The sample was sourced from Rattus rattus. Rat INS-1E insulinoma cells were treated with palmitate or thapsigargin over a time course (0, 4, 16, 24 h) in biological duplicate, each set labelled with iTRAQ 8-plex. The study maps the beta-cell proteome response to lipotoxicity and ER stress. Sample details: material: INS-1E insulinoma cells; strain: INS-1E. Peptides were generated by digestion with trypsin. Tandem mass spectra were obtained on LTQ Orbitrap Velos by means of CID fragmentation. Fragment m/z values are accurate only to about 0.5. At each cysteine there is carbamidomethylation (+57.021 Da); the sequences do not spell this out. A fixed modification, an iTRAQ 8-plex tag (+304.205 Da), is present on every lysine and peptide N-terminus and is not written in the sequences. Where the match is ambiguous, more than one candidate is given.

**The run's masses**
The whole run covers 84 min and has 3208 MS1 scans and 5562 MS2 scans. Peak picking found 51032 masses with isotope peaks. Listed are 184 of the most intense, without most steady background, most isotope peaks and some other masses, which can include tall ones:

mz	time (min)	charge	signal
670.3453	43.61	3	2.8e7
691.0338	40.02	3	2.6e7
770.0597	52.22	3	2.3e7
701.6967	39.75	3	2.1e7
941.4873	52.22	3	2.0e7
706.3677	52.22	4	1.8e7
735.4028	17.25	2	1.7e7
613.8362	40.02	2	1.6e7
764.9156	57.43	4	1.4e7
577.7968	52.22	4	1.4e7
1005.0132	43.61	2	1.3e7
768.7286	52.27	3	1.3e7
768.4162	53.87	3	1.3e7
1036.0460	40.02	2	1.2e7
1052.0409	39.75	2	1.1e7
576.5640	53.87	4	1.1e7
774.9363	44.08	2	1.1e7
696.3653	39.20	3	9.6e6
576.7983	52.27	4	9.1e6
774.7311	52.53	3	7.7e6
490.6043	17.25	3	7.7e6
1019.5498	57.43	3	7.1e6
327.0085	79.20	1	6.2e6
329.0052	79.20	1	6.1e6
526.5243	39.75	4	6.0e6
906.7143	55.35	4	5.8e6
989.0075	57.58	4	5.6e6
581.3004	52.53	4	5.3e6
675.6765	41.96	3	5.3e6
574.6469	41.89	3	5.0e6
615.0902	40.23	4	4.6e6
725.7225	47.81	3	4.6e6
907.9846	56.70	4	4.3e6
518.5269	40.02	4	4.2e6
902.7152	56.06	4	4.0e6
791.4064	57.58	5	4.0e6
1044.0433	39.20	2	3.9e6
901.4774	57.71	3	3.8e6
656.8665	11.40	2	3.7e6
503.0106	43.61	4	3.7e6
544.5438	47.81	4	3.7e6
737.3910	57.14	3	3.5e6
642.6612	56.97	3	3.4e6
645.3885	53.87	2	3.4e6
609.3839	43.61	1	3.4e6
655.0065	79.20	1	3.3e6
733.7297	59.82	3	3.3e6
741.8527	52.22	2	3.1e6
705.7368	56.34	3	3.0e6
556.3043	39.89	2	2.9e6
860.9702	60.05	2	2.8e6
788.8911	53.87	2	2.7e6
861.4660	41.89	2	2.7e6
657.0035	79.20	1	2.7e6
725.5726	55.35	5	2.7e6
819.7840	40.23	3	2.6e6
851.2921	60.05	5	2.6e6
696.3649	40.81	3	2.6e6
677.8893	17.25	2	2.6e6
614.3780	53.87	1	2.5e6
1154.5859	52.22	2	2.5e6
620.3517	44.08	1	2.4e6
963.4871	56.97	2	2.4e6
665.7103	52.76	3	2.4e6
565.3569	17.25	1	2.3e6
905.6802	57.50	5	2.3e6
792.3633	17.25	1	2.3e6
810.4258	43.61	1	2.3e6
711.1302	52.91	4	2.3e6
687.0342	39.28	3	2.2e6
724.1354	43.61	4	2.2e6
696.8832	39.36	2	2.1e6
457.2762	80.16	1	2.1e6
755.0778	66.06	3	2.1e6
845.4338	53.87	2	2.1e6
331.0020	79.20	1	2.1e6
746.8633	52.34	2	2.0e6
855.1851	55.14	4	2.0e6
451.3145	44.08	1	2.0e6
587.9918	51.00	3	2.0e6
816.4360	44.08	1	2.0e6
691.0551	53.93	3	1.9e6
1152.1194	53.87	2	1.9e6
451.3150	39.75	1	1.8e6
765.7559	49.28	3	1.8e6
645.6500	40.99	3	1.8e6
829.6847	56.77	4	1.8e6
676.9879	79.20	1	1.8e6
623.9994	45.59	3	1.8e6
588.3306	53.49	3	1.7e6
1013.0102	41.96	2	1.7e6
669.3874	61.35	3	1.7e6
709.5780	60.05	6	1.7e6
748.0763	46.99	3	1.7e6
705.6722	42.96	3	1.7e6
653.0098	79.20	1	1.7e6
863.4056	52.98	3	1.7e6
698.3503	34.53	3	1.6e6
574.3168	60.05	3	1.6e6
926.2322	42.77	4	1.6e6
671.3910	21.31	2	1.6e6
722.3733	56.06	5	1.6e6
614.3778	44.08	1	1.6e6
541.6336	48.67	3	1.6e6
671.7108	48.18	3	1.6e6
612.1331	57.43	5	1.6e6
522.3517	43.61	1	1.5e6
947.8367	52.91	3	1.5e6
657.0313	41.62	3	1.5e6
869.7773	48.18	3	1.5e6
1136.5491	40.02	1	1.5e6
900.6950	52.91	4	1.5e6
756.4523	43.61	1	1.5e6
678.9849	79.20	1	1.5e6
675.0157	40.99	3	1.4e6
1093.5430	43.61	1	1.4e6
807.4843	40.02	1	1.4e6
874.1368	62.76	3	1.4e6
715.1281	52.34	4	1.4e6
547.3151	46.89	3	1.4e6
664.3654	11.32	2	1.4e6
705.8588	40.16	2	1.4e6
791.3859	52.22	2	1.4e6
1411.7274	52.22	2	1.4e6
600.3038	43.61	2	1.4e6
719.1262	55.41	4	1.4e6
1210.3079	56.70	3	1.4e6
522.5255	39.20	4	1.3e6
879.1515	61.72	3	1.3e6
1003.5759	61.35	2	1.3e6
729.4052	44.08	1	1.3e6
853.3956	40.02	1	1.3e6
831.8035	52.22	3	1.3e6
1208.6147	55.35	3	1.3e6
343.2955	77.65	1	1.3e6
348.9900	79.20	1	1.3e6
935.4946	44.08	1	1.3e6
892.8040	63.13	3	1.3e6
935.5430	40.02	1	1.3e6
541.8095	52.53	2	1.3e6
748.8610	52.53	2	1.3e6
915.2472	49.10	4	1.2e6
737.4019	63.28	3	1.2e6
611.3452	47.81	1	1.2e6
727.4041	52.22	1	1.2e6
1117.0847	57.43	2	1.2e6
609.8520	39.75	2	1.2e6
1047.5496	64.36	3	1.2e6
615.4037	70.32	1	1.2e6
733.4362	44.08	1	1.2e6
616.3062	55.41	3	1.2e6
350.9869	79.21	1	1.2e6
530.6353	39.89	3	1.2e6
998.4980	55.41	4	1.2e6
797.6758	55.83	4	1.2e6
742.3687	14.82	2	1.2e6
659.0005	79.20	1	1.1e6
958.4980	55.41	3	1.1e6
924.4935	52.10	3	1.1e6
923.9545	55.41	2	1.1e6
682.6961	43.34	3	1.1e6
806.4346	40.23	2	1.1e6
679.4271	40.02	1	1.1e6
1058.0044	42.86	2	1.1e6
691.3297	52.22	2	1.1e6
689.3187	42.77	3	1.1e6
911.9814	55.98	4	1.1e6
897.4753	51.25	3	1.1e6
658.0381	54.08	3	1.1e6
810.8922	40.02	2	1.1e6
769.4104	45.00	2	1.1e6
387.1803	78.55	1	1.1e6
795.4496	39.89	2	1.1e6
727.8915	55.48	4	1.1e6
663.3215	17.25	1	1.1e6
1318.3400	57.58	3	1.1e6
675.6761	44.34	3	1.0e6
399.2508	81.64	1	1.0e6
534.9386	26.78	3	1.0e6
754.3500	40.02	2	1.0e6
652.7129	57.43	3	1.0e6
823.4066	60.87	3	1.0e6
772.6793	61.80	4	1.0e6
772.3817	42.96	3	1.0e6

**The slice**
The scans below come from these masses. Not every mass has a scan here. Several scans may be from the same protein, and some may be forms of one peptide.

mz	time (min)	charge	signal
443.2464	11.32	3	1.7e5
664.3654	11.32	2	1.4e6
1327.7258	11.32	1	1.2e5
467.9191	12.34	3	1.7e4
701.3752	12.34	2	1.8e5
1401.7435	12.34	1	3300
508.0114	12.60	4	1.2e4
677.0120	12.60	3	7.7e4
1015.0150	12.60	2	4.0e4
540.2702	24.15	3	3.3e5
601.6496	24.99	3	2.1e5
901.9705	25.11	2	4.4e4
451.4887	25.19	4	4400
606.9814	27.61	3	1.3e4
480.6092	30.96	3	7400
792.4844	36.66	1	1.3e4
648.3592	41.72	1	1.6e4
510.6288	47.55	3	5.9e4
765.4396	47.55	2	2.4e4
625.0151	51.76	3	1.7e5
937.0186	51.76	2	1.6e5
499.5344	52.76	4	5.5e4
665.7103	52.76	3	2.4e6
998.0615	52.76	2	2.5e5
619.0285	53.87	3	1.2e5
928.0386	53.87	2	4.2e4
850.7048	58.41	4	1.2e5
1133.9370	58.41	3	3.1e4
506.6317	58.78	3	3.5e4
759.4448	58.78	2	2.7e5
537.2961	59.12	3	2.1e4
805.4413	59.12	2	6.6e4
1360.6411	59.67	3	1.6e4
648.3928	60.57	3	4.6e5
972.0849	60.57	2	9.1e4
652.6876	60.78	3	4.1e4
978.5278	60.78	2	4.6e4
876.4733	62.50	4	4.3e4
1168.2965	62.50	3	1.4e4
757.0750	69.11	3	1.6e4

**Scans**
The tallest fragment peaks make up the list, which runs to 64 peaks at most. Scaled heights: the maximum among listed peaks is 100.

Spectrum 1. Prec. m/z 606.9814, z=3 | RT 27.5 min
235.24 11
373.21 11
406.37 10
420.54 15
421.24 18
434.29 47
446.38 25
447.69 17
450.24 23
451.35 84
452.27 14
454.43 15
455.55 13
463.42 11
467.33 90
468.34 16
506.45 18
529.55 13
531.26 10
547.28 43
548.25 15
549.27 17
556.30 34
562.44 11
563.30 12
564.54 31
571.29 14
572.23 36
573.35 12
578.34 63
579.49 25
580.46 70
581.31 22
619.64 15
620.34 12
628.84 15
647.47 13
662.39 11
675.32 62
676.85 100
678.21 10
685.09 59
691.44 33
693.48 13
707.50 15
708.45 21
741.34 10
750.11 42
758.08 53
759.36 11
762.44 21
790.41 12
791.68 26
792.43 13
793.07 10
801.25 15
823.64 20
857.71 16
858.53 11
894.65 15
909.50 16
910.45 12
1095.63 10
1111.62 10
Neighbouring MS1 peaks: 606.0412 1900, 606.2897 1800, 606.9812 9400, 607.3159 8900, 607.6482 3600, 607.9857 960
Suggested sequence: ELQSM[Dioxidation]ADQEK
P(correct): 90%
Protein: Pyrroline-5-carboxylate reductase 2 (Pycr2, Q6AY23, Rattus norvegicus)
Peaks accounted for:
mz,ion
451.35,y1
580.46,y2
708.45,y3
894.65,y5
447.69,y5²⁺
529.55,y6²⁺
693.48,y9²⁺
434.29,b1
675.32,b3
762.44,b4
463.42,b5²⁺
1111.62,b7
556.30,b7²⁺
620.34,b8²⁺
685.09,b9²⁺
691.44,y3-NH3
454.43,b5-H2O²⁺
406.37,a1
647.47,a3
547.28,b2 or b7-H2O²⁺
452.27,y1 iso1
581.31,y2 iso1

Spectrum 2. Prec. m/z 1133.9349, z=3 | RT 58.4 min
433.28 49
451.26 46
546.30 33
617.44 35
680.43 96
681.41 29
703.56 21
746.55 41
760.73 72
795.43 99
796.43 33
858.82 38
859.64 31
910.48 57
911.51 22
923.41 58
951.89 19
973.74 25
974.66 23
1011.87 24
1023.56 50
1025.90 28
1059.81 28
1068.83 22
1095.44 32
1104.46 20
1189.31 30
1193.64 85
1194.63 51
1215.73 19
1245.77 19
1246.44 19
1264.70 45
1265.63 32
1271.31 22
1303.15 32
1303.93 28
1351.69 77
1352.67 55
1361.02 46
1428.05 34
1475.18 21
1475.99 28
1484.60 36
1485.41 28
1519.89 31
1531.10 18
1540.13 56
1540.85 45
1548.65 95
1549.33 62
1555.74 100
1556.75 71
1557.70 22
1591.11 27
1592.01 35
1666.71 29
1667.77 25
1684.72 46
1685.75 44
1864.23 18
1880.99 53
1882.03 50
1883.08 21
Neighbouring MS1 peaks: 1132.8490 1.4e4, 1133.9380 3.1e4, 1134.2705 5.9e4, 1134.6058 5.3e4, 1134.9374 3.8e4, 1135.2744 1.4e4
Suggested sequence: QLAELNKNPVEGFSAGLIDDNDLYR
P(correct): 99%
Protein: Ubiquitin-conjugating enzyme E2 G1 (Ube2g1, P62255, Rattus norvegicus)
Peaks accounted for:
mz,ion
451.26,y3
680.43,y5
795.43,y6
910.48,y7
1023.56,y8
1193.64,y10
1264.70,y11
1351.69,y12
1555.74,y14
1684.72,y15
1880.99,y17
1271.31,y20²⁺
1428.05,y23²⁺
1484.60,y24²⁺
546.30,b2
617.44,b3
746.55,b4
973.74,b6
703.56,b7²⁺
1519.89,b8
760.73,b8²⁺
858.82,b10²⁺
951.89,b12²⁺
1068.83,b14²⁺
1104.46,b15²⁺
1189.31,b17²⁺
1245.77,b18²⁺
1303.15,b19²⁺
1361.02,b20²⁺
1059.81,b14-H2O²⁺
433.28,b1 or y3-H2O
1475.18,b22²⁺ or y24-H2O²⁺
681.41,y5 iso1
796.43,y6 iso1
911.51,y7 iso1
1194.63,y10 iso1
1265.63,y11 iso1
1352.67,y12 iso1
1556.75,y14 iso1
1685.75,y15 iso1
1882.03,y17 iso1

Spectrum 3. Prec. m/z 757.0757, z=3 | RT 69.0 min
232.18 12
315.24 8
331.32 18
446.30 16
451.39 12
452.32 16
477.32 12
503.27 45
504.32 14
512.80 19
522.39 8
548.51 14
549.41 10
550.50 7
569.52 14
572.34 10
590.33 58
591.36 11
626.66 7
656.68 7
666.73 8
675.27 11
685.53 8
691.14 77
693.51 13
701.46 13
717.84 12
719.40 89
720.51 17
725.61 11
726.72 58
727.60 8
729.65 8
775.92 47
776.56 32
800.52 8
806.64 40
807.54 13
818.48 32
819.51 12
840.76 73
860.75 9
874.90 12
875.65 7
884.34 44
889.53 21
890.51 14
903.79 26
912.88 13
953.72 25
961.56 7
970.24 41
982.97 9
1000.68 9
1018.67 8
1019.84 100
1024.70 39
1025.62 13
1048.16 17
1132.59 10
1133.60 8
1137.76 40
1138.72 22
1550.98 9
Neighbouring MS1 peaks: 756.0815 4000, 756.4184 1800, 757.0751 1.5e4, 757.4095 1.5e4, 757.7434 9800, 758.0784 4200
Suggested sequence: FALGIFAINEAVESGDVGR
P(correct): 99%
Protein: IQ motif containing GTPase activating protein 1 (Iqgap1, A0A8I6AJK7, Rattus norvegicus)
Peaks accounted for:
mz,ion
232.18,y2
331.32,y3
446.30,y4
503.27,y5
590.33,y6
719.40,y7
818.48,y8
889.53,y9
1018.67,y10
1132.59,y11
452.32,b1
693.51,b4
806.64,b5
953.72,b6
477.32,b6²⁺
1024.70,b7
1137.76,b8
569.52,b8²⁺
626.66,b9²⁺
691.14,b10²⁺
726.72,b11²⁺
1550.98,b12
775.92,b12²⁺
840.76,b13²⁺
884.34,b14²⁺
912.88,b15²⁺
970.24,b16²⁺
1019.84,b17²⁺
1048.16,b18²⁺
572.34,y6-H2O
701.46,y7-H2O
800.52,y8-H2O
903.79,b15-H2O²⁺
504.32,y5 iso1
591.36,y6 iso1
720.51,y7 iso1
807.54,b5 iso1
819.51,y8 iso1
890.51,y9 iso1
1025.62,b7 iso1
1133.60,y11 iso1
1138.72,b8 iso1

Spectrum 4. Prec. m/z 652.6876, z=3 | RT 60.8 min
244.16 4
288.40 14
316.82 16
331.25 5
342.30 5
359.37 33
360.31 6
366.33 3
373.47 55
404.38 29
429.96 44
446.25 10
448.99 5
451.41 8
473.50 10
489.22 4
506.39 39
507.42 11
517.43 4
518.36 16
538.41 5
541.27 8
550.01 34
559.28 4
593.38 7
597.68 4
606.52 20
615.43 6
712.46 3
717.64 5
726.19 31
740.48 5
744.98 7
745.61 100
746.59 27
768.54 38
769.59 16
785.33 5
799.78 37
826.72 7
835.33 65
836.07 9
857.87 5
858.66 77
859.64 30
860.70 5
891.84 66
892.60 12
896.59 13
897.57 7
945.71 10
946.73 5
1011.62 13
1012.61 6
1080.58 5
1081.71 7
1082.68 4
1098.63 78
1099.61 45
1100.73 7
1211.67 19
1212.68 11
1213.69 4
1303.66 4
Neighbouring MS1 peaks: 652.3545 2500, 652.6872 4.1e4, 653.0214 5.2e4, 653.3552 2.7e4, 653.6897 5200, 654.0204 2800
Suggested sequence: VNNLISDQDFFALR
P(correct): 99%
Protein: LysM and putative peptidoglycan-binding domain-containing protein 3 (Lysmd3, Q5M836, Rattus norvegicus)
Peaks accounted for:
mz,ion
288.40,y2
359.37,y3
506.39,y4
768.54,y6
896.59,y7
448.99,y7²⁺
1011.62,y8
1098.63,y9
550.01,y9²⁺
1211.67,y10
606.52,y10²⁺
404.38,b1
518.36,b2
316.82,b3²⁺
745.61,b4
373.47,b4²⁺
858.66,b5
429.96,b5²⁺
945.71,b6
473.50,b6²⁺
1303.66,b9
726.19,b10²⁺
799.78,b11²⁺
835.33,b12²⁺
891.84,b13²⁺
342.30,y3-NH3
1080.58,y9-H2O
615.43,b3-NH3
360.31,y3 iso1
507.42,y4 iso1
746.59,b4 iso1
769.59,y6 iso1
859.64,b5 iso1
897.57,y7 iso1
946.73,b6 iso1
1012.61,y8 iso1
1099.61,y9 iso1
1212.68,y10 iso1

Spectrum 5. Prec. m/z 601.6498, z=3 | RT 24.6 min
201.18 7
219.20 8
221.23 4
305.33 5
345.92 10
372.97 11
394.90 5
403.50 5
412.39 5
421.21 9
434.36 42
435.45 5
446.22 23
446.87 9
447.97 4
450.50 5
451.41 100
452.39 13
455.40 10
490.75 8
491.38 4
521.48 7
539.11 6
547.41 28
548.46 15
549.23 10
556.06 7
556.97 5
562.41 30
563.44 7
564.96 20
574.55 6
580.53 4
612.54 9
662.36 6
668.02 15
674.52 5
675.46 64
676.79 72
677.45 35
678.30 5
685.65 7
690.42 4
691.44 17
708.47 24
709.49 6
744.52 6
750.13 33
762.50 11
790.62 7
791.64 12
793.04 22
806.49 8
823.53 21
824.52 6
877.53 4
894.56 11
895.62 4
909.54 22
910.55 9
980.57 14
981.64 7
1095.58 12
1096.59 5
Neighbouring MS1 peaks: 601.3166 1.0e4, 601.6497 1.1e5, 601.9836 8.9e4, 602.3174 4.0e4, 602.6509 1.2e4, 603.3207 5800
Against scan 1, this peptide measures about 15.99 Da lighter. Recurring here: scan 1's b1, b3, b4, y1, y2, y3 and y5. Shifted by that mass, divided by the ion's charge: scan 1's b5²⁺ to 455.40, b7 to 1095.58, b8²⁺ to 612.54, b9²⁺ to 676.79, y6²⁺ to 521.48.
Suggested sequence: ELQSM[Oxidation]ADQEK
P(correct): 99%
Protein: Pyrroline-5-carboxylate reductase 2 (Pycr2, Q6AY23, Rattus norvegicus)
Peaks accounted for:
mz,ion
451.41,y1
580.53,y2
708.47,y3
823.53,y4
412.39,y4²⁺
894.56,y5
521.48,y6²⁺
564.96,y7²⁺
685.65,y9²⁺
434.36,b1
547.41,b2
675.46,b3
762.50,b4
909.54,b5
455.40,b5²⁺
980.57,b6
490.75,b6²⁺
1095.58,b7
612.54,b8²⁺
676.79,b9²⁺
562.41,y2-H2O
690.42,y3-H2O
691.44,y3-NH3
806.49,y4-NH3
877.53,y5-NH3
744.52,b4-H2O
446.22,b5-H2O²⁺
668.02,b9-H2O²⁺
435.45,b1 iso1
452.39,y1 iso1
709.49,y3 iso1
824.52,y4 iso1
895.62,y5 iso1
910.55,b5 iso1
981.64,b6 iso1
1096.59,b7 iso1

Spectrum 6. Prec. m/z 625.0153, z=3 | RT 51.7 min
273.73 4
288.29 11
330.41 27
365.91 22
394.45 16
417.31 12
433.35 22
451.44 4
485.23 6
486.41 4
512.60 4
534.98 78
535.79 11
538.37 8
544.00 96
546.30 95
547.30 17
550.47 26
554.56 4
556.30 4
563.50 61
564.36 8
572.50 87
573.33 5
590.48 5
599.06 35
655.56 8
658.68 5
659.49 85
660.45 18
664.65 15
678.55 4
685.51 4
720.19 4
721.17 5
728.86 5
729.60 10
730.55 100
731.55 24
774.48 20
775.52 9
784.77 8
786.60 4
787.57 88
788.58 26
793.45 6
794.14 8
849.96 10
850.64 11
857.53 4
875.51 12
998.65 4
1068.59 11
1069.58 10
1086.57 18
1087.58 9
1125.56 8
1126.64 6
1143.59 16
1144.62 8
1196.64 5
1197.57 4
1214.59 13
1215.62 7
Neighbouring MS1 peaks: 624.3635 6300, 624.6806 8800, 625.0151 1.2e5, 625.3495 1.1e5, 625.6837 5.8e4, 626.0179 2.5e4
Suggested sequence: QLLAGPNTDLEELR
P(correct): 99%
Protein: TBC1 domain family, member 22a (Tbc1d22a, A0A8I5ZPV1, Rattus norvegicus)
Peaks accounted for:
mz,ion
288.29,y2
417.31,y3
546.30,y4
774.48,y6
875.51,y7
1086.57,y9
544.00,y9²⁺
1143.59,y10
572.50,y10²⁺
721.17,y13²⁺
433.35,b1
730.55,b4
365.91,b4²⁺
787.57,b5
394.45,b5²⁺
998.65,b7
550.47,b8²⁺
728.86,b11²⁺
793.45,b12²⁺
849.96,b13²⁺
857.53,y7-H2O
1068.59,y9-H2O
534.98,y9-H2O²⁺
563.50,y10-H2O²⁺
330.41,y5²⁺ or b3²⁺
599.06,b9-H2O²⁺ or y11-H2O²⁺
659.49,b3 or y5
664.65,y12²⁺ or b10²⁺
1214.59,y11 or b9
547.30,y4 iso1
731.55,b4 iso1
775.52,y6 iso1
788.58,b5 iso1
1069.58,y9-H2O iso1
1087.58,y9 iso1
1144.62,y10 iso1

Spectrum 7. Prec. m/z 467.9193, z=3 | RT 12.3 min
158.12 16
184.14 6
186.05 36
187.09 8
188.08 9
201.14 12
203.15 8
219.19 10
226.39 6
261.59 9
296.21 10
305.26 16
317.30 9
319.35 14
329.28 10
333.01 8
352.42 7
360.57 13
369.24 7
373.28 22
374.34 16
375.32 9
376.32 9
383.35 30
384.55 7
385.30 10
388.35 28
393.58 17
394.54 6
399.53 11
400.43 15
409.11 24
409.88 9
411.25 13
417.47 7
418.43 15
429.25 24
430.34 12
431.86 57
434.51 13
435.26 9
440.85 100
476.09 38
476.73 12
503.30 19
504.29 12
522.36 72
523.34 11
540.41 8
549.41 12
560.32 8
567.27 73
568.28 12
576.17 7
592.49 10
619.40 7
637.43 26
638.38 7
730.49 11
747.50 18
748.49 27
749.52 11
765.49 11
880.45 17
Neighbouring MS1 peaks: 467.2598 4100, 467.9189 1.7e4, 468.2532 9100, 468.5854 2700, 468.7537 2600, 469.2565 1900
Suggested sequence: M[Oxidation]DPTDAK
P(correct): 99%
Protein: Hsp90 co-chaperone Cdc37 (Cdc37, Q63692, Rattus norvegicus)
Peaks accounted for:
mz,ion
226.39,y1²⁺
522.36,y2
637.43,y3
319.35,y3²⁺
418.43,y5²⁺
567.27,b2
765.49,b4
383.35,b4²⁺
880.45,b5
440.85,b5²⁺
619.40,y3-H2O
431.86,b5-H2O²⁺
476.09,y6²⁺ or b6²⁺
523.34,y2 iso1
568.28,b2 iso1
638.38,y3 iso1

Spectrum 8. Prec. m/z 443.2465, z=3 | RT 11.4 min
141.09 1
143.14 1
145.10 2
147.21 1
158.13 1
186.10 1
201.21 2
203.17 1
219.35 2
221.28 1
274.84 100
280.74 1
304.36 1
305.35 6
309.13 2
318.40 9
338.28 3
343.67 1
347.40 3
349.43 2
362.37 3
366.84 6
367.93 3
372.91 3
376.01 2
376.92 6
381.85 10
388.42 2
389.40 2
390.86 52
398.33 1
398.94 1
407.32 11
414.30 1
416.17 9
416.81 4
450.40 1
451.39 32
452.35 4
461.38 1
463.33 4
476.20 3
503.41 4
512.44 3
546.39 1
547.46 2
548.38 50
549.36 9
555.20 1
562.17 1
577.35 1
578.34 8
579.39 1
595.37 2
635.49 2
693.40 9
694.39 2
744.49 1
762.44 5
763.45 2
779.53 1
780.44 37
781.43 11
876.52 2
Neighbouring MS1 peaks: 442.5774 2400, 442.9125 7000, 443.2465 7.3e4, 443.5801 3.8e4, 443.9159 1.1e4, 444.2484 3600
Suggested sequence: GTDDSPK
P(correct): 99%
Protein: Transcription elongation factor A like 5 (Tceal5, M0RDJ7, Rattus norvegicus)
Peaks accounted for:
mz,ion
451.39,y1
548.38,y2
274.84,y2²⁺
318.40,y3²⁺
362.37,b1
463.33,b2
578.34,b3
693.40,b4
347.40,b4²⁺
780.44,b5
390.86,b5²⁺
366.84,y4-H2O²⁺
338.28,b4-H2O²⁺
762.44,b5-H2O
381.85,b5-H2O²⁺
452.35,y1 iso1
549.36,y2 iso1
579.39,b3 iso1
694.39,b4 iso1
763.45,b5-H2O iso1
781.43,b5 iso1

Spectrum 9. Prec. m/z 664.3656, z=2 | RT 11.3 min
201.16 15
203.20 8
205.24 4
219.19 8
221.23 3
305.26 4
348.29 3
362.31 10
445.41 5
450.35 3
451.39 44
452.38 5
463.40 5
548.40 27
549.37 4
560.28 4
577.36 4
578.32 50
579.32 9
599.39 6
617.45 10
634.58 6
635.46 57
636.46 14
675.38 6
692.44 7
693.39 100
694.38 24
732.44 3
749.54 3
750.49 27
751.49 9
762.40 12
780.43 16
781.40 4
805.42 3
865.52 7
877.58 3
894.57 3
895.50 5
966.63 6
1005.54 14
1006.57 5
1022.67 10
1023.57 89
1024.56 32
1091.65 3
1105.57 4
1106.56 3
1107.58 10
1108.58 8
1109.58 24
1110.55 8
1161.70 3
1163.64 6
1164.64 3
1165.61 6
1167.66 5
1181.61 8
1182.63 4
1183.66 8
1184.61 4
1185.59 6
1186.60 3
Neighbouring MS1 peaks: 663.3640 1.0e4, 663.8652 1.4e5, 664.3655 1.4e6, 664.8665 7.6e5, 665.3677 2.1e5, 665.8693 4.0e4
Same neutral mass as scan 8, in a different charge state and at about the same time. Recurring here: that scan's b1, b2, b3, b4, b5, y1 and y2.
Suggested sequence: GTDDSPK
P(correct): 99%
Protein: Transcription elongation factor A like 5 (Tceal5, M0RDJ7, Rattus norvegicus)
Peaks accounted for:
mz,ion
451.39,y1
548.40,y2
635.46,y3
750.49,y4
865.52,y5
966.63,y6
362.31,b1
463.40,b2
578.32,b3
693.39,b4
780.43,b5
877.58,b6
617.45,y3-H2O
732.44,y4-H2O
445.41,b2-H2O
560.28,b3-H2O
675.38,b4-H2O
762.40,b5-H2O
452.38,y1 iso1
549.37,y2 iso1
579.32,b3 iso1
636.46,y3 iso1
694.38,b4 iso1
751.49,y4 iso1
781.40,b5 iso1

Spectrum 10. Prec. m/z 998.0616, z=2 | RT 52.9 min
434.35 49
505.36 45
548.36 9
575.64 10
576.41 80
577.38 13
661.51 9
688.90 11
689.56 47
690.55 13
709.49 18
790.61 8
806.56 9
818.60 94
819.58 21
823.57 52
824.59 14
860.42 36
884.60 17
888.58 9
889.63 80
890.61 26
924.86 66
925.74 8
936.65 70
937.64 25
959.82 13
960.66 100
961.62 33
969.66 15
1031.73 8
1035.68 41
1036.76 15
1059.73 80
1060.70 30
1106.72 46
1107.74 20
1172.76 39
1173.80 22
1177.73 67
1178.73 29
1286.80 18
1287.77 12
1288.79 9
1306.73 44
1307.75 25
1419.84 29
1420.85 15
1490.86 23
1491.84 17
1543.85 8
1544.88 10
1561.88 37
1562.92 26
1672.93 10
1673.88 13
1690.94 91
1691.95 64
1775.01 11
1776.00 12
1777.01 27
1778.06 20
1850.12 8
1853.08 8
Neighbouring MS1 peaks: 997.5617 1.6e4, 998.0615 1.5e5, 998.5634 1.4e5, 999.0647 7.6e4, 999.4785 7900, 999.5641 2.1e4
Suggested sequence: EAALEAAVLNKEE
P(correct): 99%
Protein: Family with sequence similarity 120 member A (Fam120a, D4AB03, Rattus norvegicus)
Peaks accounted for:
mz,ion
709.49,y3
823.57,y4
936.65,y5
1035.68,y6
1106.72,y7
1177.73,y8
1306.73,y9
1419.84,y10
1490.86,y11
1561.88,y12
434.35,b1
505.36,b2
576.41,b3
689.56,b4
818.60,b5
889.63,b6
960.66,b7
1059.73,b8
1172.76,b9
1286.80,b10
924.86,b12²⁺
806.56,y4-NH3
1543.85,y12-H2O
1544.88,y12-NH3
548.36,a3
661.51,a4
790.61,a5
1031.73,a8
577.38,b3 iso1
690.55,b4 iso1
819.58,b5 iso1
824.59,y4 iso1
890.61,b6 iso1
937.64,y5 iso1
961.62,b7 iso1
1036.76,y6 iso1
1060.70,b8 iso1
1107.74,y7 iso1
1173.80,b9 iso1
1178.73,y8 iso1
1287.77,b10 iso1
1307.75,y9 iso1
1420.85,y10 iso1
1491.84,y11 iso1
1562.92,y12 iso1

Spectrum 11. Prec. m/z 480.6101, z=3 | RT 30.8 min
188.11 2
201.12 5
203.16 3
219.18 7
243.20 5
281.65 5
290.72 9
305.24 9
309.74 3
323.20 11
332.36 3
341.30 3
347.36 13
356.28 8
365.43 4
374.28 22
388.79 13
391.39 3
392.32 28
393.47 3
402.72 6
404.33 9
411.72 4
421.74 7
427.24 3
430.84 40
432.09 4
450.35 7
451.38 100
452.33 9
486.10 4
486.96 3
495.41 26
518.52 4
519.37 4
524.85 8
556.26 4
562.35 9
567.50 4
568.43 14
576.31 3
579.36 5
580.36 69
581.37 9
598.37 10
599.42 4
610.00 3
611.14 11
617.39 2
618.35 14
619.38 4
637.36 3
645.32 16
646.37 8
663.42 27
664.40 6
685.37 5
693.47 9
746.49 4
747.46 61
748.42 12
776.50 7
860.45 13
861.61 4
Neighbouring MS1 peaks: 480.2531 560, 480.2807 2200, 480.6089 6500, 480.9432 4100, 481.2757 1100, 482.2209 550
Suggested sequence: SPEELEK
P(correct): 50%
Alternatives: SPEEIEK, probability 50%
Leucine and isoleucine cannot be told apart here.
Protein: Glucose-6-phosphate isomerase (Gpi, Q6P6V0, Rattus norvegicus) (or a close relative)
Peaks accounted for (first sequence):
mz,ion
451.38,y1
580.36,y2
290.72,y2²⁺
693.47,y3
347.36,y3²⁺
411.72,y4²⁺
524.85,y6²⁺
392.32,b1
618.35,b3
747.46,b4
374.28,b4²⁺
860.45,b5
430.84,b5²⁺
495.41,b6²⁺
562.35,y2-H2O
393.47,b1 iso1
452.33,y1 iso1
581.37,y2 iso1
619.38,b3 iso1
748.42,b4 iso1
861.61,b5 iso1

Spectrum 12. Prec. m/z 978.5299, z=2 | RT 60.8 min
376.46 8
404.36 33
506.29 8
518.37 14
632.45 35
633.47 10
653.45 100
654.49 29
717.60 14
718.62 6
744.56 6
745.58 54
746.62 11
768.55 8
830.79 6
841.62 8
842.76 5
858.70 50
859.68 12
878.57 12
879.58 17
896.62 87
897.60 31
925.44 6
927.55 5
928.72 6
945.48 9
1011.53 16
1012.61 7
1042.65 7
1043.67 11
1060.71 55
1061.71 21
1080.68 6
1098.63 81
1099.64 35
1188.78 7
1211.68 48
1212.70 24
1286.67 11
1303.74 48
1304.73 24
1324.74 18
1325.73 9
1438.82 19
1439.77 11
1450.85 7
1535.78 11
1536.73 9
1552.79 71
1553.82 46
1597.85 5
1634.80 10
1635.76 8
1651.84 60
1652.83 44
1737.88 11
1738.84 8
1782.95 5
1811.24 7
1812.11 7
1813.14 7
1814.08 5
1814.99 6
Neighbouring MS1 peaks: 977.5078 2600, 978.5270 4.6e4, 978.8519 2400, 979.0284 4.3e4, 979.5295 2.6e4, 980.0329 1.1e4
The same neutral mass as scan 4, at another charge and at about the same time. Shared peaks include scan 4's b5, b6, b9, y6, y7, y8, y9 and y10.
Suggested sequence: VNNLISDQDFFALR
P(correct): 99%
Protein: LysM and putative peptidoglycan-binding domain-containing protein 3 (Lysmd3, Q5M836, Rattus norvegicus)
Peaks accounted for:
mz,ion
653.45,y5
768.55,y6
896.62,y7
1011.53,y8
1098.63,y9
1211.68,y10
1324.74,y11
1438.82,y12
1552.79,y13
404.36,b1
518.37,b2
632.45,b3
745.58,b4
858.70,b5
945.48,b6
1060.71,b7
1188.78,b8
1303.74,b9
1450.85,b10
1597.85,b11
878.57,y7-H2O
879.58,y7-NH3
1080.68,y9-H2O
1535.78,y13-NH3
841.62,b5-NH3
927.55,b6-H2O
928.72,b6-NH3
1042.65,b7-H2O
1043.67,b7-NH3
1286.67,b9-NH3
376.46,a1
717.60,a4
506.29,y4 or y8²⁺
633.47,b3 iso1
654.49,y5 iso1
746.62,b4 iso1
842.76,b5-NH3 iso1
859.68,b5 iso1
897.60,y7 iso1
1012.61,y8 iso1
1061.71,b7 iso1
1099.64,y9 iso1
1212.70,y10 iso1
1304.73,b9 iso1
1325.73,y11 iso1
1439.77,y12 iso1
1536.73,y13-NH3 iso1
1553.82,y13 iso1

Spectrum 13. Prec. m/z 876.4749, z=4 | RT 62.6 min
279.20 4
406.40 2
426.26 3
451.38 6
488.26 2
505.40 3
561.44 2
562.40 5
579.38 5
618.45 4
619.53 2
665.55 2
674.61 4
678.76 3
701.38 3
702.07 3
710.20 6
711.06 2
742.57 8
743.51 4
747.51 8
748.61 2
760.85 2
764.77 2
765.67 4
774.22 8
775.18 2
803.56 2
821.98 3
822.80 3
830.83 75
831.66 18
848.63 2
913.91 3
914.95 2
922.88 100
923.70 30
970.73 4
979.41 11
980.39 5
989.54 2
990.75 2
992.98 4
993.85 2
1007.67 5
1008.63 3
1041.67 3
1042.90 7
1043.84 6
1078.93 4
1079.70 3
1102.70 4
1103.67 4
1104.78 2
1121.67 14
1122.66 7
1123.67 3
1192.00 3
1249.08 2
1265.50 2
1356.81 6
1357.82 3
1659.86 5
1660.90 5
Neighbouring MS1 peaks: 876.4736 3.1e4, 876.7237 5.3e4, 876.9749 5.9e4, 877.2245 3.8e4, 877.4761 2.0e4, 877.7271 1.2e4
Suggested sequence: TVLELM[Oxidation]NPEAQLPQVYPFAADLYQK
P(correct): 99%
Protein: IQ motif containing GTPase activating protein 1 (Iqgap1, A0A8I6AJK7, Rattus norvegicus)
Peaks accounted for:
mz,ion
451.38,y1
579.38,y2
742.57,y3
1041.67,y6
1356.81,y9
922.88,y13²⁺
979.41,y14²⁺
1078.93,y16²⁺
406.40,b1
505.40,b2
618.45,b3
747.51,b4
1007.67,b6
1121.67,b7
774.22,b11²⁺
1659.86,b12
830.83,b12²⁺
562.40,y2-NH3
1103.67,b7-H2O
619.53,b3 iso1
743.51,y3 iso1
748.61,b4 iso1
1008.63,b6 iso1
1104.78,b7-H2O iso1
1357.82,y9 iso1
1660.90,b12 iso1

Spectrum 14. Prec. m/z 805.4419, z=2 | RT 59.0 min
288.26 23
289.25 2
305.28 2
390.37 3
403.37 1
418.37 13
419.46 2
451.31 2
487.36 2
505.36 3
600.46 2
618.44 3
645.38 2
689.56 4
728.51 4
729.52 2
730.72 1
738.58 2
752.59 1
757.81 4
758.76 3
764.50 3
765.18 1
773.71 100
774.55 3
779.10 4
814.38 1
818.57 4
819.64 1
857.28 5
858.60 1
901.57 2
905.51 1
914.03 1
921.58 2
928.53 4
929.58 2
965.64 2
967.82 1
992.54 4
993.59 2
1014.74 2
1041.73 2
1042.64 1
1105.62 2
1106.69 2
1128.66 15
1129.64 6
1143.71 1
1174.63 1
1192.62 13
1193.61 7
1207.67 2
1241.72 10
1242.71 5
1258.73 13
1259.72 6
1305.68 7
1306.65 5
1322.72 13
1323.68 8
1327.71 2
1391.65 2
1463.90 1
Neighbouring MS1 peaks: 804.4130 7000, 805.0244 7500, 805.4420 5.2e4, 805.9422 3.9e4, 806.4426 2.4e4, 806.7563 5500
Suggested sequence: ISLAEM[Oxidation]LEDLR
P(correct): 99%
Protein: 60S ribosomal export protein NMD3 (Nmd3, F6PUQ7, Rattus norvegicus)
Peaks accounted for:
mz,ion
288.26,y2
921.58,y7
992.54,y8
1105.62,y9
1192.62,y10
418.37,b1
505.36,b2
618.44,b3
689.56,b4
818.57,b5
965.64,b6
1207.67,b8
1322.72,b9
487.36,b2-H2O
600.46,b3-H2O
1305.68,b9-NH3
390.37,a1
419.46,b1 iso1
819.64,b5 iso1
993.59,y8 iso1
1106.69,y9 iso1
1193.61,y10 iso1
1306.65,b9-NH3 iso1
1323.68,b9 iso1

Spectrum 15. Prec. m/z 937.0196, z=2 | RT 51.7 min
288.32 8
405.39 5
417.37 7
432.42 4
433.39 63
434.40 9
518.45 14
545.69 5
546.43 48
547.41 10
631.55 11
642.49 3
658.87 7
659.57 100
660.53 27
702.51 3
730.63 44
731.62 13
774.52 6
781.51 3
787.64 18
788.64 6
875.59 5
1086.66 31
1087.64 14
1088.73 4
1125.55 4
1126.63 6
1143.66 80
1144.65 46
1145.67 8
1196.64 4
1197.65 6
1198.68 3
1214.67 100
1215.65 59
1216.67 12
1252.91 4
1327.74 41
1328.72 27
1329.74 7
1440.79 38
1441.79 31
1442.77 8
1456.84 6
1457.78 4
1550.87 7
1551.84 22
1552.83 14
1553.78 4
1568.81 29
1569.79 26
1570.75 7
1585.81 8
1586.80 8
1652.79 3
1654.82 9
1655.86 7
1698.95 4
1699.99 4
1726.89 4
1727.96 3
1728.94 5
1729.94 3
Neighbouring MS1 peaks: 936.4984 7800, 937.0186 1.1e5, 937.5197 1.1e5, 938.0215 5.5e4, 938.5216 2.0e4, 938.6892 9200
The same neutral mass as scan 6, at another charge and at about the same time. The peaks in common include that scan's b4, b5, y2, y3, y6, y7, y9 and y10.
Suggested sequence: QLLAGPNTDLEELR
P(correct): 99%
Protein: TBC1 domain family, member 22a (Tbc1d22a, A0A8I5ZPV1, Rattus norvegicus)
Peaks accounted for:
mz,ion
288.32,y2
417.37,y3
774.52,y6
875.59,y7
1086.66,y9
1143.66,y10
1214.67,y11
1327.74,y12
1440.79,y13
433.39,b1
730.63,b4
787.64,b5
1456.84,b11
1585.81,b12
1698.95,b13
1126.63,y10-NH3
1196.64,y11-H2O
1568.81,b12-NH3
405.39,a1
518.45,a2
631.55,a3
702.51,a4
546.43,y4 or b2
659.57,b3 or y5
434.40,b1 iso1
731.62,b4 iso1
788.64,b5 iso1
1087.64,y9 iso1
1144.65,y10 iso1
1215.65,y11 iso1
1328.72,y12 iso1
1441.79,y13 iso1
1457.78,b11 iso1
1569.79,b12-NH3 iso1
1586.80,b12 iso1
1699.99,b13 iso1

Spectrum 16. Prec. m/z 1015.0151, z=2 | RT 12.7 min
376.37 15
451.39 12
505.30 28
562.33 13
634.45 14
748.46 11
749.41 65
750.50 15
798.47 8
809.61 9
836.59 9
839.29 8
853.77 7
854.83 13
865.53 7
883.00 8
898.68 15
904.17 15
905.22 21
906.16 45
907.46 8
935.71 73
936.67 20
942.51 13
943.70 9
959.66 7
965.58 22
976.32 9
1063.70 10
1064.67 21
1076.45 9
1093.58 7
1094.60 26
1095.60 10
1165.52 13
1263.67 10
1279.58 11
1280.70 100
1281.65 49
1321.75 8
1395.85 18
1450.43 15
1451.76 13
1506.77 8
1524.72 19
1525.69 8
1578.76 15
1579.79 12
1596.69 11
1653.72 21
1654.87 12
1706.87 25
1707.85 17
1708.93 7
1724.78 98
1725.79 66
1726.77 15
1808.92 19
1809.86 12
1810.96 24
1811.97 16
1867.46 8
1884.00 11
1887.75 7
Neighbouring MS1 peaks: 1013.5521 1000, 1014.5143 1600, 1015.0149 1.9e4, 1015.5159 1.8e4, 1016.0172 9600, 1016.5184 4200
Suggested sequence: AEEDSEEAREQK
P(correct): 99%
Protein: Hsp90 co-chaperone Cdc37 (Cdc37, Q63692, Rattus norvegicus)
Peaks accounted for:
mz,ion
451.39,y1
935.71,y5
1064.67,y6
1280.70,y8
1395.85,y9
1524.72,y10
1653.72,y11
376.37,b1
505.30,b2
634.45,b3
749.41,b4
836.59,b5
965.58,b6
1094.60,b7
1165.52,b8
1321.75,b9
1578.76,b11
562.33,y2-NH3
1263.67,y8-NH3
1506.77,y10-H2O
1076.45,b7-H2O
750.50,b4 iso1
936.67,y5 iso1
1095.60,b7 iso1
1281.65,y8 iso1
1525.69,y10 iso1
1579.79,b11 iso1
1654.87,y11 iso1

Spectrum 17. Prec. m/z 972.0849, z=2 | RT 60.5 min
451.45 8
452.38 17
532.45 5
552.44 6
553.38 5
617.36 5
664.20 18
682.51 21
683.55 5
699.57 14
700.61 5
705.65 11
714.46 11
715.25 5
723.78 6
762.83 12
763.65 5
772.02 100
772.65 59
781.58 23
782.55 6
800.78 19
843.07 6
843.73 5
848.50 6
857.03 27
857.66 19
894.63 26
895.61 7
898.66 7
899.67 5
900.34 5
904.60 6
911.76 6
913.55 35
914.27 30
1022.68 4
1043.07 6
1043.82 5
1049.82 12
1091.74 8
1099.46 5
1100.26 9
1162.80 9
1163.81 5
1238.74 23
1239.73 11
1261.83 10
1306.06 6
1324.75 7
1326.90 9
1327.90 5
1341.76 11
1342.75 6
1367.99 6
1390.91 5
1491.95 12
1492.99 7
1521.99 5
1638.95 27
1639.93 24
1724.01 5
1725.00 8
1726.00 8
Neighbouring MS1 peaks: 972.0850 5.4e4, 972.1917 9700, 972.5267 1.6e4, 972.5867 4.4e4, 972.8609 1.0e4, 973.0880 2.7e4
Suggested sequence: FTEVLKTN[Deamidated]GLLV
P(correct): 98%
Protein: Large ribosomal subunit protein uL13 (Rpl13a, P35427, Rattus norvegicus)
Peaks accounted for:
mz,ion
617.36,y6
1049.82,y7
1162.80,y8
1261.83,y9
1390.91,y10
1491.95,y11
452.38,b1
553.38,b2
682.51,b3
781.58,b4
894.63,b5
1326.90,b6
664.20,b6²⁺
714.46,b7²⁺
772.02,b8²⁺
800.78,b9²⁺
857.03,b10²⁺
913.55,b11²⁺
705.65,b7-H2O²⁺
683.55,b3 iso1
782.55,b4 iso1
895.61,b5 iso1
1163.81,y8 iso1
1327.90,b6 iso1
1492.99,y11 iso1

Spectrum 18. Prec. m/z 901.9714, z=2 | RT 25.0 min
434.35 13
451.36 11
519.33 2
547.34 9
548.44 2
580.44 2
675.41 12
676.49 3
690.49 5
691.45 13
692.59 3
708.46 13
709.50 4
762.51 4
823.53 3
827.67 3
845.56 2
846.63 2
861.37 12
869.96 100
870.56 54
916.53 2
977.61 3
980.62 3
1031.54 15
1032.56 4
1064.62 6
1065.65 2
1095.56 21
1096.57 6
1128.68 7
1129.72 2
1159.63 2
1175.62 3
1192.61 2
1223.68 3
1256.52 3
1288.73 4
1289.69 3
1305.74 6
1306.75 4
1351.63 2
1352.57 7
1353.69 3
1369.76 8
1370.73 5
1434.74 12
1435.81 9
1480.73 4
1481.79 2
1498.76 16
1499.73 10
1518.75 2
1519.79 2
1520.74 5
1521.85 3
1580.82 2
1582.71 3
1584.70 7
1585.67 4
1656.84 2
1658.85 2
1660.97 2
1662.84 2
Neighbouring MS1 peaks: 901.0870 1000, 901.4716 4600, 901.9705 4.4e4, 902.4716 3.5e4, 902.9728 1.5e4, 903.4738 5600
The same neutral mass as scan 5, in a different charge state and at about the same time. Recurring here: that scan's b3, b4, b6, b7, y1, y2, y3 and y4.
Suggested sequence: ELQSM[Oxidation]ADQEK
P(correct): 99%
Protein: Pyrroline-5-carboxylate reductase 2 (Pycr2, Q6AY23, Rattus norvegicus)
Peaks accounted for:
mz,ion
451.36,y1
580.44,y2
708.46,y3
823.53,y4
1128.68,y7
1256.52,y8
1369.76,y9
547.34,b2
675.41,b3
762.51,b4
980.62,b6
1095.56,b7
1223.68,b8
1352.57,b9
690.49,y3-H2O
691.45,y3-NH3
519.33,a2
434.35,b1 or y1-NH3
548.44,b2 iso1
676.49,b3 iso1
692.59,y3-NH3 iso1
709.50,y3 iso1
1096.57,b7 iso1
1129.72,y7 iso1
1353.69,b9 iso1
1370.73,y9 iso1

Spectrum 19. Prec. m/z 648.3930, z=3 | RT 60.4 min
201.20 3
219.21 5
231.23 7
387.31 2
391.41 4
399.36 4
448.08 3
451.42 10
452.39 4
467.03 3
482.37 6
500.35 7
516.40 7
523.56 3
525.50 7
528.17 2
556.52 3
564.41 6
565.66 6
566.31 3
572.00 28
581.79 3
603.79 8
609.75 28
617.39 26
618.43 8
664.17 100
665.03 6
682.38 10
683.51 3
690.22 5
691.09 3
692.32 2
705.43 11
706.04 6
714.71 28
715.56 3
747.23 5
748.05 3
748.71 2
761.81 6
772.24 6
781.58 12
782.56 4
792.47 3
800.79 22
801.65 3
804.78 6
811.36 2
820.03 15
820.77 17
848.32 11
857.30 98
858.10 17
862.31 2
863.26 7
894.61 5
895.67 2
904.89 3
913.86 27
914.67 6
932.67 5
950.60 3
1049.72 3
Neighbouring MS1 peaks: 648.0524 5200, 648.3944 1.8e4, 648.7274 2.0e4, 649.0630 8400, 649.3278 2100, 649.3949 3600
The same neutral mass as scan 17, at another charge and at about the same time. Shared peaks include scan 17's b5, b6²⁺, b7²⁺, b9²⁺, b10²⁺, b11²⁺, y6 and y7.
Suggested sequence: FTEVLKTN[Deamidated]GLLV
P(correct): 95%
Protein: Large ribosomal subunit protein uL13 (Rpl13a, P35427, Rattus norvegicus)
Peaks accounted for:
mz,ion
231.23,y2
516.40,y5
617.39,y6
1049.72,y7
682.38,b3
781.58,b4
894.61,b5
664.17,b6²⁺
714.71,b7²⁺
800.79,b9²⁺
857.30,b10²⁺
913.86,b11²⁺
705.43,b7-H2O²⁺
848.32,b10-H2O²⁺
618.43,y6 iso1
683.51,b3 iso1
782.56,b4 iso1
895.67,b5 iso1

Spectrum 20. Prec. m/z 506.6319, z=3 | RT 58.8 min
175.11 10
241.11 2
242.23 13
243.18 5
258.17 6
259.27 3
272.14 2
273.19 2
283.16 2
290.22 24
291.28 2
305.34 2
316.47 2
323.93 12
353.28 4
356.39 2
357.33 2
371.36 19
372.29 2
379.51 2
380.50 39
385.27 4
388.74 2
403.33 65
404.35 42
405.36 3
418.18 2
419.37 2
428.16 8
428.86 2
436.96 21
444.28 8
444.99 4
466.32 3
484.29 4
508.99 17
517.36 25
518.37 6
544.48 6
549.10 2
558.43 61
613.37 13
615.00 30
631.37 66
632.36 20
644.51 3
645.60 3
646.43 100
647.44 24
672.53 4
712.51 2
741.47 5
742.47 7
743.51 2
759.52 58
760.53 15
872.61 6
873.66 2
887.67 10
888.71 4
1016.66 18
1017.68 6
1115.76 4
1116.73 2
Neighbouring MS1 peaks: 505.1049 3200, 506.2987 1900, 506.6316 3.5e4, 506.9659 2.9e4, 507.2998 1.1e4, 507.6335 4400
Suggested sequence: VLELQEVIDR
P(correct): 99%
Protein: PTPRF interacting protein alpha 1 (Ppfia1, A0A0G2K3L9, Rattus norvegicus)
Peaks accounted for:
mz,ion
175.11,y1
290.22,y2
403.33,y3
631.37,y5
316.47,y5²⁺
380.50,y6²⁺
872.61,y7
436.96,y7²⁺
517.36,b2
646.43,b3
323.93,b3²⁺
887.67,b5
444.28,b5²⁺
1016.66,b6
508.99,b6²⁺
1115.76,b7
615.00,b8²⁺
672.53,b9²⁺
273.19,y2-NH3
385.27,y3-H2O
484.29,y4-H2O
613.37,y5-H2O
371.36,y6-H2O²⁺
759.52,b4 or y6
518.37,b2 iso1
632.36,y5 iso1
647.44,b3 iso1
873.66,y7 iso1
888.71,b5 iso1
1017.68,b6 iso1
1116.73,b7 iso1

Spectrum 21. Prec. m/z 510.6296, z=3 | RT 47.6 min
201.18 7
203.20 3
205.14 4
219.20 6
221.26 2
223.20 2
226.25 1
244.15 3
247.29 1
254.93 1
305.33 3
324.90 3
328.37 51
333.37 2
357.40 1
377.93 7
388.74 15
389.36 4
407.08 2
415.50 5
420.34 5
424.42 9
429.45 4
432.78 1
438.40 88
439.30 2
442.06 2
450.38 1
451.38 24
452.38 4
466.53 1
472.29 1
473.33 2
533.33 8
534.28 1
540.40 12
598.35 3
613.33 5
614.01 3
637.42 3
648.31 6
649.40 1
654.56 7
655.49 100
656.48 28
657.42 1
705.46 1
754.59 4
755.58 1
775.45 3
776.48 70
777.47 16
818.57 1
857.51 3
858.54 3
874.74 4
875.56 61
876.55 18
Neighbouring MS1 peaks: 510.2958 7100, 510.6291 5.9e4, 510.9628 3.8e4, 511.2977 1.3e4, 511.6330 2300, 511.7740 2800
Suggested sequence: DIDQVFGK
P(correct): 99%
Protein: DNA-binding protein SMUBP-2 (Ighmbp2, Q9EQN5, Rattus norvegicus)
Peaks accounted for:
mz,ion
451.38,y1
655.49,y3
328.37,y3²⁺
754.59,y4
377.93,y4²⁺
420.34,b1
533.33,b2
648.31,b3
776.48,b4
388.74,b4²⁺
875.56,b5
438.40,b5²⁺
540.40,b7²⁺
637.42,y3-H2O
857.51,b5-H2O
429.45,b5-H2O²⁺
452.38,y1 iso1
534.28,b2 iso1
649.40,b3 iso1
656.48,y3 iso1
755.58,y4 iso1
777.47,b4 iso1
876.55,b5 iso1

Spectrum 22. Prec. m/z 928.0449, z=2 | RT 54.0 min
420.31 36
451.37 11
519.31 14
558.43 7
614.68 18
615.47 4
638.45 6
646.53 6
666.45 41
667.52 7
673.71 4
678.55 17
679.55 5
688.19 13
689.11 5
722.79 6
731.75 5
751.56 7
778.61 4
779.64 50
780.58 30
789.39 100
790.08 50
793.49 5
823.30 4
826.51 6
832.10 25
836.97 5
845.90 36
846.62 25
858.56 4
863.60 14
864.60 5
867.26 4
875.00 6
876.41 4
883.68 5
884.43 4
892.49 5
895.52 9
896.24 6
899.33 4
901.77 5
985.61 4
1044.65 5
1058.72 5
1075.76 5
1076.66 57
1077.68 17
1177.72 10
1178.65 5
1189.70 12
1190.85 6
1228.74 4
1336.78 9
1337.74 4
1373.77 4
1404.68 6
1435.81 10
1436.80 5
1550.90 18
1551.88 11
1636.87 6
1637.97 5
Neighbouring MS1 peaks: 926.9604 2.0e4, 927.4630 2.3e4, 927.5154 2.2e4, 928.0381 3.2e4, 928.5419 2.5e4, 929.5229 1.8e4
Suggested sequence: DVFLPSVDNLK
P(correct): 99%
Protein: Lectin, mannose-binding 2-like (Lman2l, A0A8I6G604, Rattus norvegicus)
Peaks accounted for:
mz,ion
451.37,y1
678.55,y3
793.49,y4
892.49,y5
1076.66,y7
1189.70,y8
1336.78,y9
1435.81,y10
420.31,b1
519.31,b2
666.45,b3
779.64,b4
1177.72,b8
1404.68,b10
1058.72,y7-H2O
858.56,b5-H2O
1044.65,b7-H2O
638.45,a3
751.56,a4
667.52,b3 iso1
679.55,y3 iso1
780.58,b4 iso1
1077.68,y7 iso1
1178.65,b8 iso1
1190.85,y8 iso1
1337.74,y9 iso1
1436.80,y10 iso1

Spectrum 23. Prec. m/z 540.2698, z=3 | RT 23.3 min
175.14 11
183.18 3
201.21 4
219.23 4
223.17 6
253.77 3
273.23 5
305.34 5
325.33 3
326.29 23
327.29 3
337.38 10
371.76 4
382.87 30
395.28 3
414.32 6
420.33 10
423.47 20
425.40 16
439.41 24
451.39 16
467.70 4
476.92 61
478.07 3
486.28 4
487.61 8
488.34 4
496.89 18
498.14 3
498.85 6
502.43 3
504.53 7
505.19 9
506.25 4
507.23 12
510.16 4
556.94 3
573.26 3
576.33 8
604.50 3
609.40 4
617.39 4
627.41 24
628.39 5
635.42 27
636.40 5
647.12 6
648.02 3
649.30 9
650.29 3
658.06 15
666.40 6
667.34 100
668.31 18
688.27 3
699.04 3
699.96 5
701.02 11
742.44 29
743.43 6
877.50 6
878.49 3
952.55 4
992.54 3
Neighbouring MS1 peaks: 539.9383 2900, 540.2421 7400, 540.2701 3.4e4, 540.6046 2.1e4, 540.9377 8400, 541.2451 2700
Suggested sequence: none found

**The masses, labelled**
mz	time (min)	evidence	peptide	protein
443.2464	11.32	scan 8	GTDDSPK	Tceal5
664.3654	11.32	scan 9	GTDDSPK	Tceal5
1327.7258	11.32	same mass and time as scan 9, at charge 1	GTDDSPK	Tceal5
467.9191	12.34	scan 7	M[Oxidation]DPTDAK	Cdc37
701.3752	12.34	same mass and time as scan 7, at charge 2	M[Oxidation]DPTDAK	Cdc37
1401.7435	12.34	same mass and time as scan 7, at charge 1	M[Oxidation]DPTDAK	Cdc37
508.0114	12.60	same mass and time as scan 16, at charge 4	AEEDSEEAREQK	Cdc37
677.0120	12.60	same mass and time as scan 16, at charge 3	AEEDSEEAREQK	Cdc37
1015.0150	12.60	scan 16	AEEDSEEAREQK	Cdc37
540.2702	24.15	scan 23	unknown	-
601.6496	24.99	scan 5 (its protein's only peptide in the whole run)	ELQSM[Oxidation]ADQEK	Pycr2 (rests on one peptide)
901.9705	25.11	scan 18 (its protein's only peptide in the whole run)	ELQSM[Oxidation]ADQEK	Pycr2 (rests on one peptide)
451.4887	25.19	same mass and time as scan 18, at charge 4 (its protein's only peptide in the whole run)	ELQSM[Oxidation]ADQEK	Pycr2 (rests on one peptide)
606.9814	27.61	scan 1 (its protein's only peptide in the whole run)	ELQSM[Dioxidation]ADQEK	Pycr2 (rests on one peptide)
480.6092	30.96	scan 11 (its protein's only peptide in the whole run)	SPEELEK (I or L uncertain)	Gpi (or a close relative) (rests on one peptide)
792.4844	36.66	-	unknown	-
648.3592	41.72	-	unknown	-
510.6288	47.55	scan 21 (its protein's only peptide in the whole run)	DIDQVFGK	Ighmbp2 (rests on one peptide)
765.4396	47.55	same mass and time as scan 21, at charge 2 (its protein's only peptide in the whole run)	DIDQVFGK	Ighmbp2 (rests on one peptide)
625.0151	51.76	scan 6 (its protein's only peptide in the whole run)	QLLAGPNTDLEELR	Tbc1d22a (rests on one peptide)
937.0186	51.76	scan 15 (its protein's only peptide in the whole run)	QLLAGPNTDLEELR	Tbc1d22a (rests on one peptide)
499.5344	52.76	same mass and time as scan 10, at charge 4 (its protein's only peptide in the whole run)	EAALEAAVLNKEE	Fam120a (rests on one peptide)
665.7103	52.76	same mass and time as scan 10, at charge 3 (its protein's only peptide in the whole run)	EAALEAAVLNKEE	Fam120a (rests on one peptide)
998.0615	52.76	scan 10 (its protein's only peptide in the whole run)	EAALEAAVLNKEE	Fam120a (rests on one peptide)
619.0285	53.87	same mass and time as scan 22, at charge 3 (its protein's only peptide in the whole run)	DVFLPSVDNLK	Lman2l (rests on one peptide)
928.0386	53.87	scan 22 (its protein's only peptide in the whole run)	DVFLPSVDNLK	Lman2l (rests on one peptide)
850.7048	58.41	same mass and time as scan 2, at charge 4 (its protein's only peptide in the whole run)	QLAELNKNPVEGFSAGLIDDNDLYR	Ube2g1 (rests on one peptide)
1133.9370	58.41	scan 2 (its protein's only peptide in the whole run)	QLAELNKNPVEGFSAGLIDDNDLYR	Ube2g1 (rests on one peptide)
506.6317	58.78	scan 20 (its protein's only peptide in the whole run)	VLELQEVIDR	Ppfia1 (rests on one peptide)
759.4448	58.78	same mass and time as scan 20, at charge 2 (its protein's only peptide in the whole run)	VLELQEVIDR	Ppfia1 (rests on one peptide)
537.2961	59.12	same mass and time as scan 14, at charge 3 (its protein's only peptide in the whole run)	ISLAEM[Oxidation]LEDLR	Nmd3 (rests on one peptide)
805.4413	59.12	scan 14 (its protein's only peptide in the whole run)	ISLAEM[Oxidation]LEDLR	Nmd3 (rests on one peptide)
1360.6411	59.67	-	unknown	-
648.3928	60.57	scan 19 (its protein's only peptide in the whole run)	FTEVLKTN[Deamidated]GLLV	Rpl13a (rests on one peptide)
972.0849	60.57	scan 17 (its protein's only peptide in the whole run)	FTEVLKTN[Deamidated]GLLV	Rpl13a (rests on one peptide)
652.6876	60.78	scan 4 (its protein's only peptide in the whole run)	VNNLISDQDFFALR	Lysmd3 (rests on one peptide)
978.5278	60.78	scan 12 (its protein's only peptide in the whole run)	VNNLISDQDFFALR	Lysmd3 (rests on one peptide)
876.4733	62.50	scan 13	TVLELM[Oxidation]NPEAQLPQVYPFAADLYQK	Iqgap1
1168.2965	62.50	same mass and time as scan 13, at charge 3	TVLELM[Oxidation]NPEAQLPQVYPFAADLYQK	Iqgap1
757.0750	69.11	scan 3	FALGIFAINEAVESGDVGR	Iqgap1

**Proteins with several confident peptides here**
- Scans 3 and 13: 2 peptides of IQ motif containing GTPase activating protein 1 (Iqgap1, A0A8I6AJK7, Rattus norvegicus). These scans cover residues 526-550 and 742-760 of its 1776 residues.
- Scans 7 and 16: 2 peptides of Hsp90 co-chaperone Cdc37 (Cdc37, Q63692, Rattus norvegicus). These scans cover residues 137-148 and 325-331 of its 379 residues.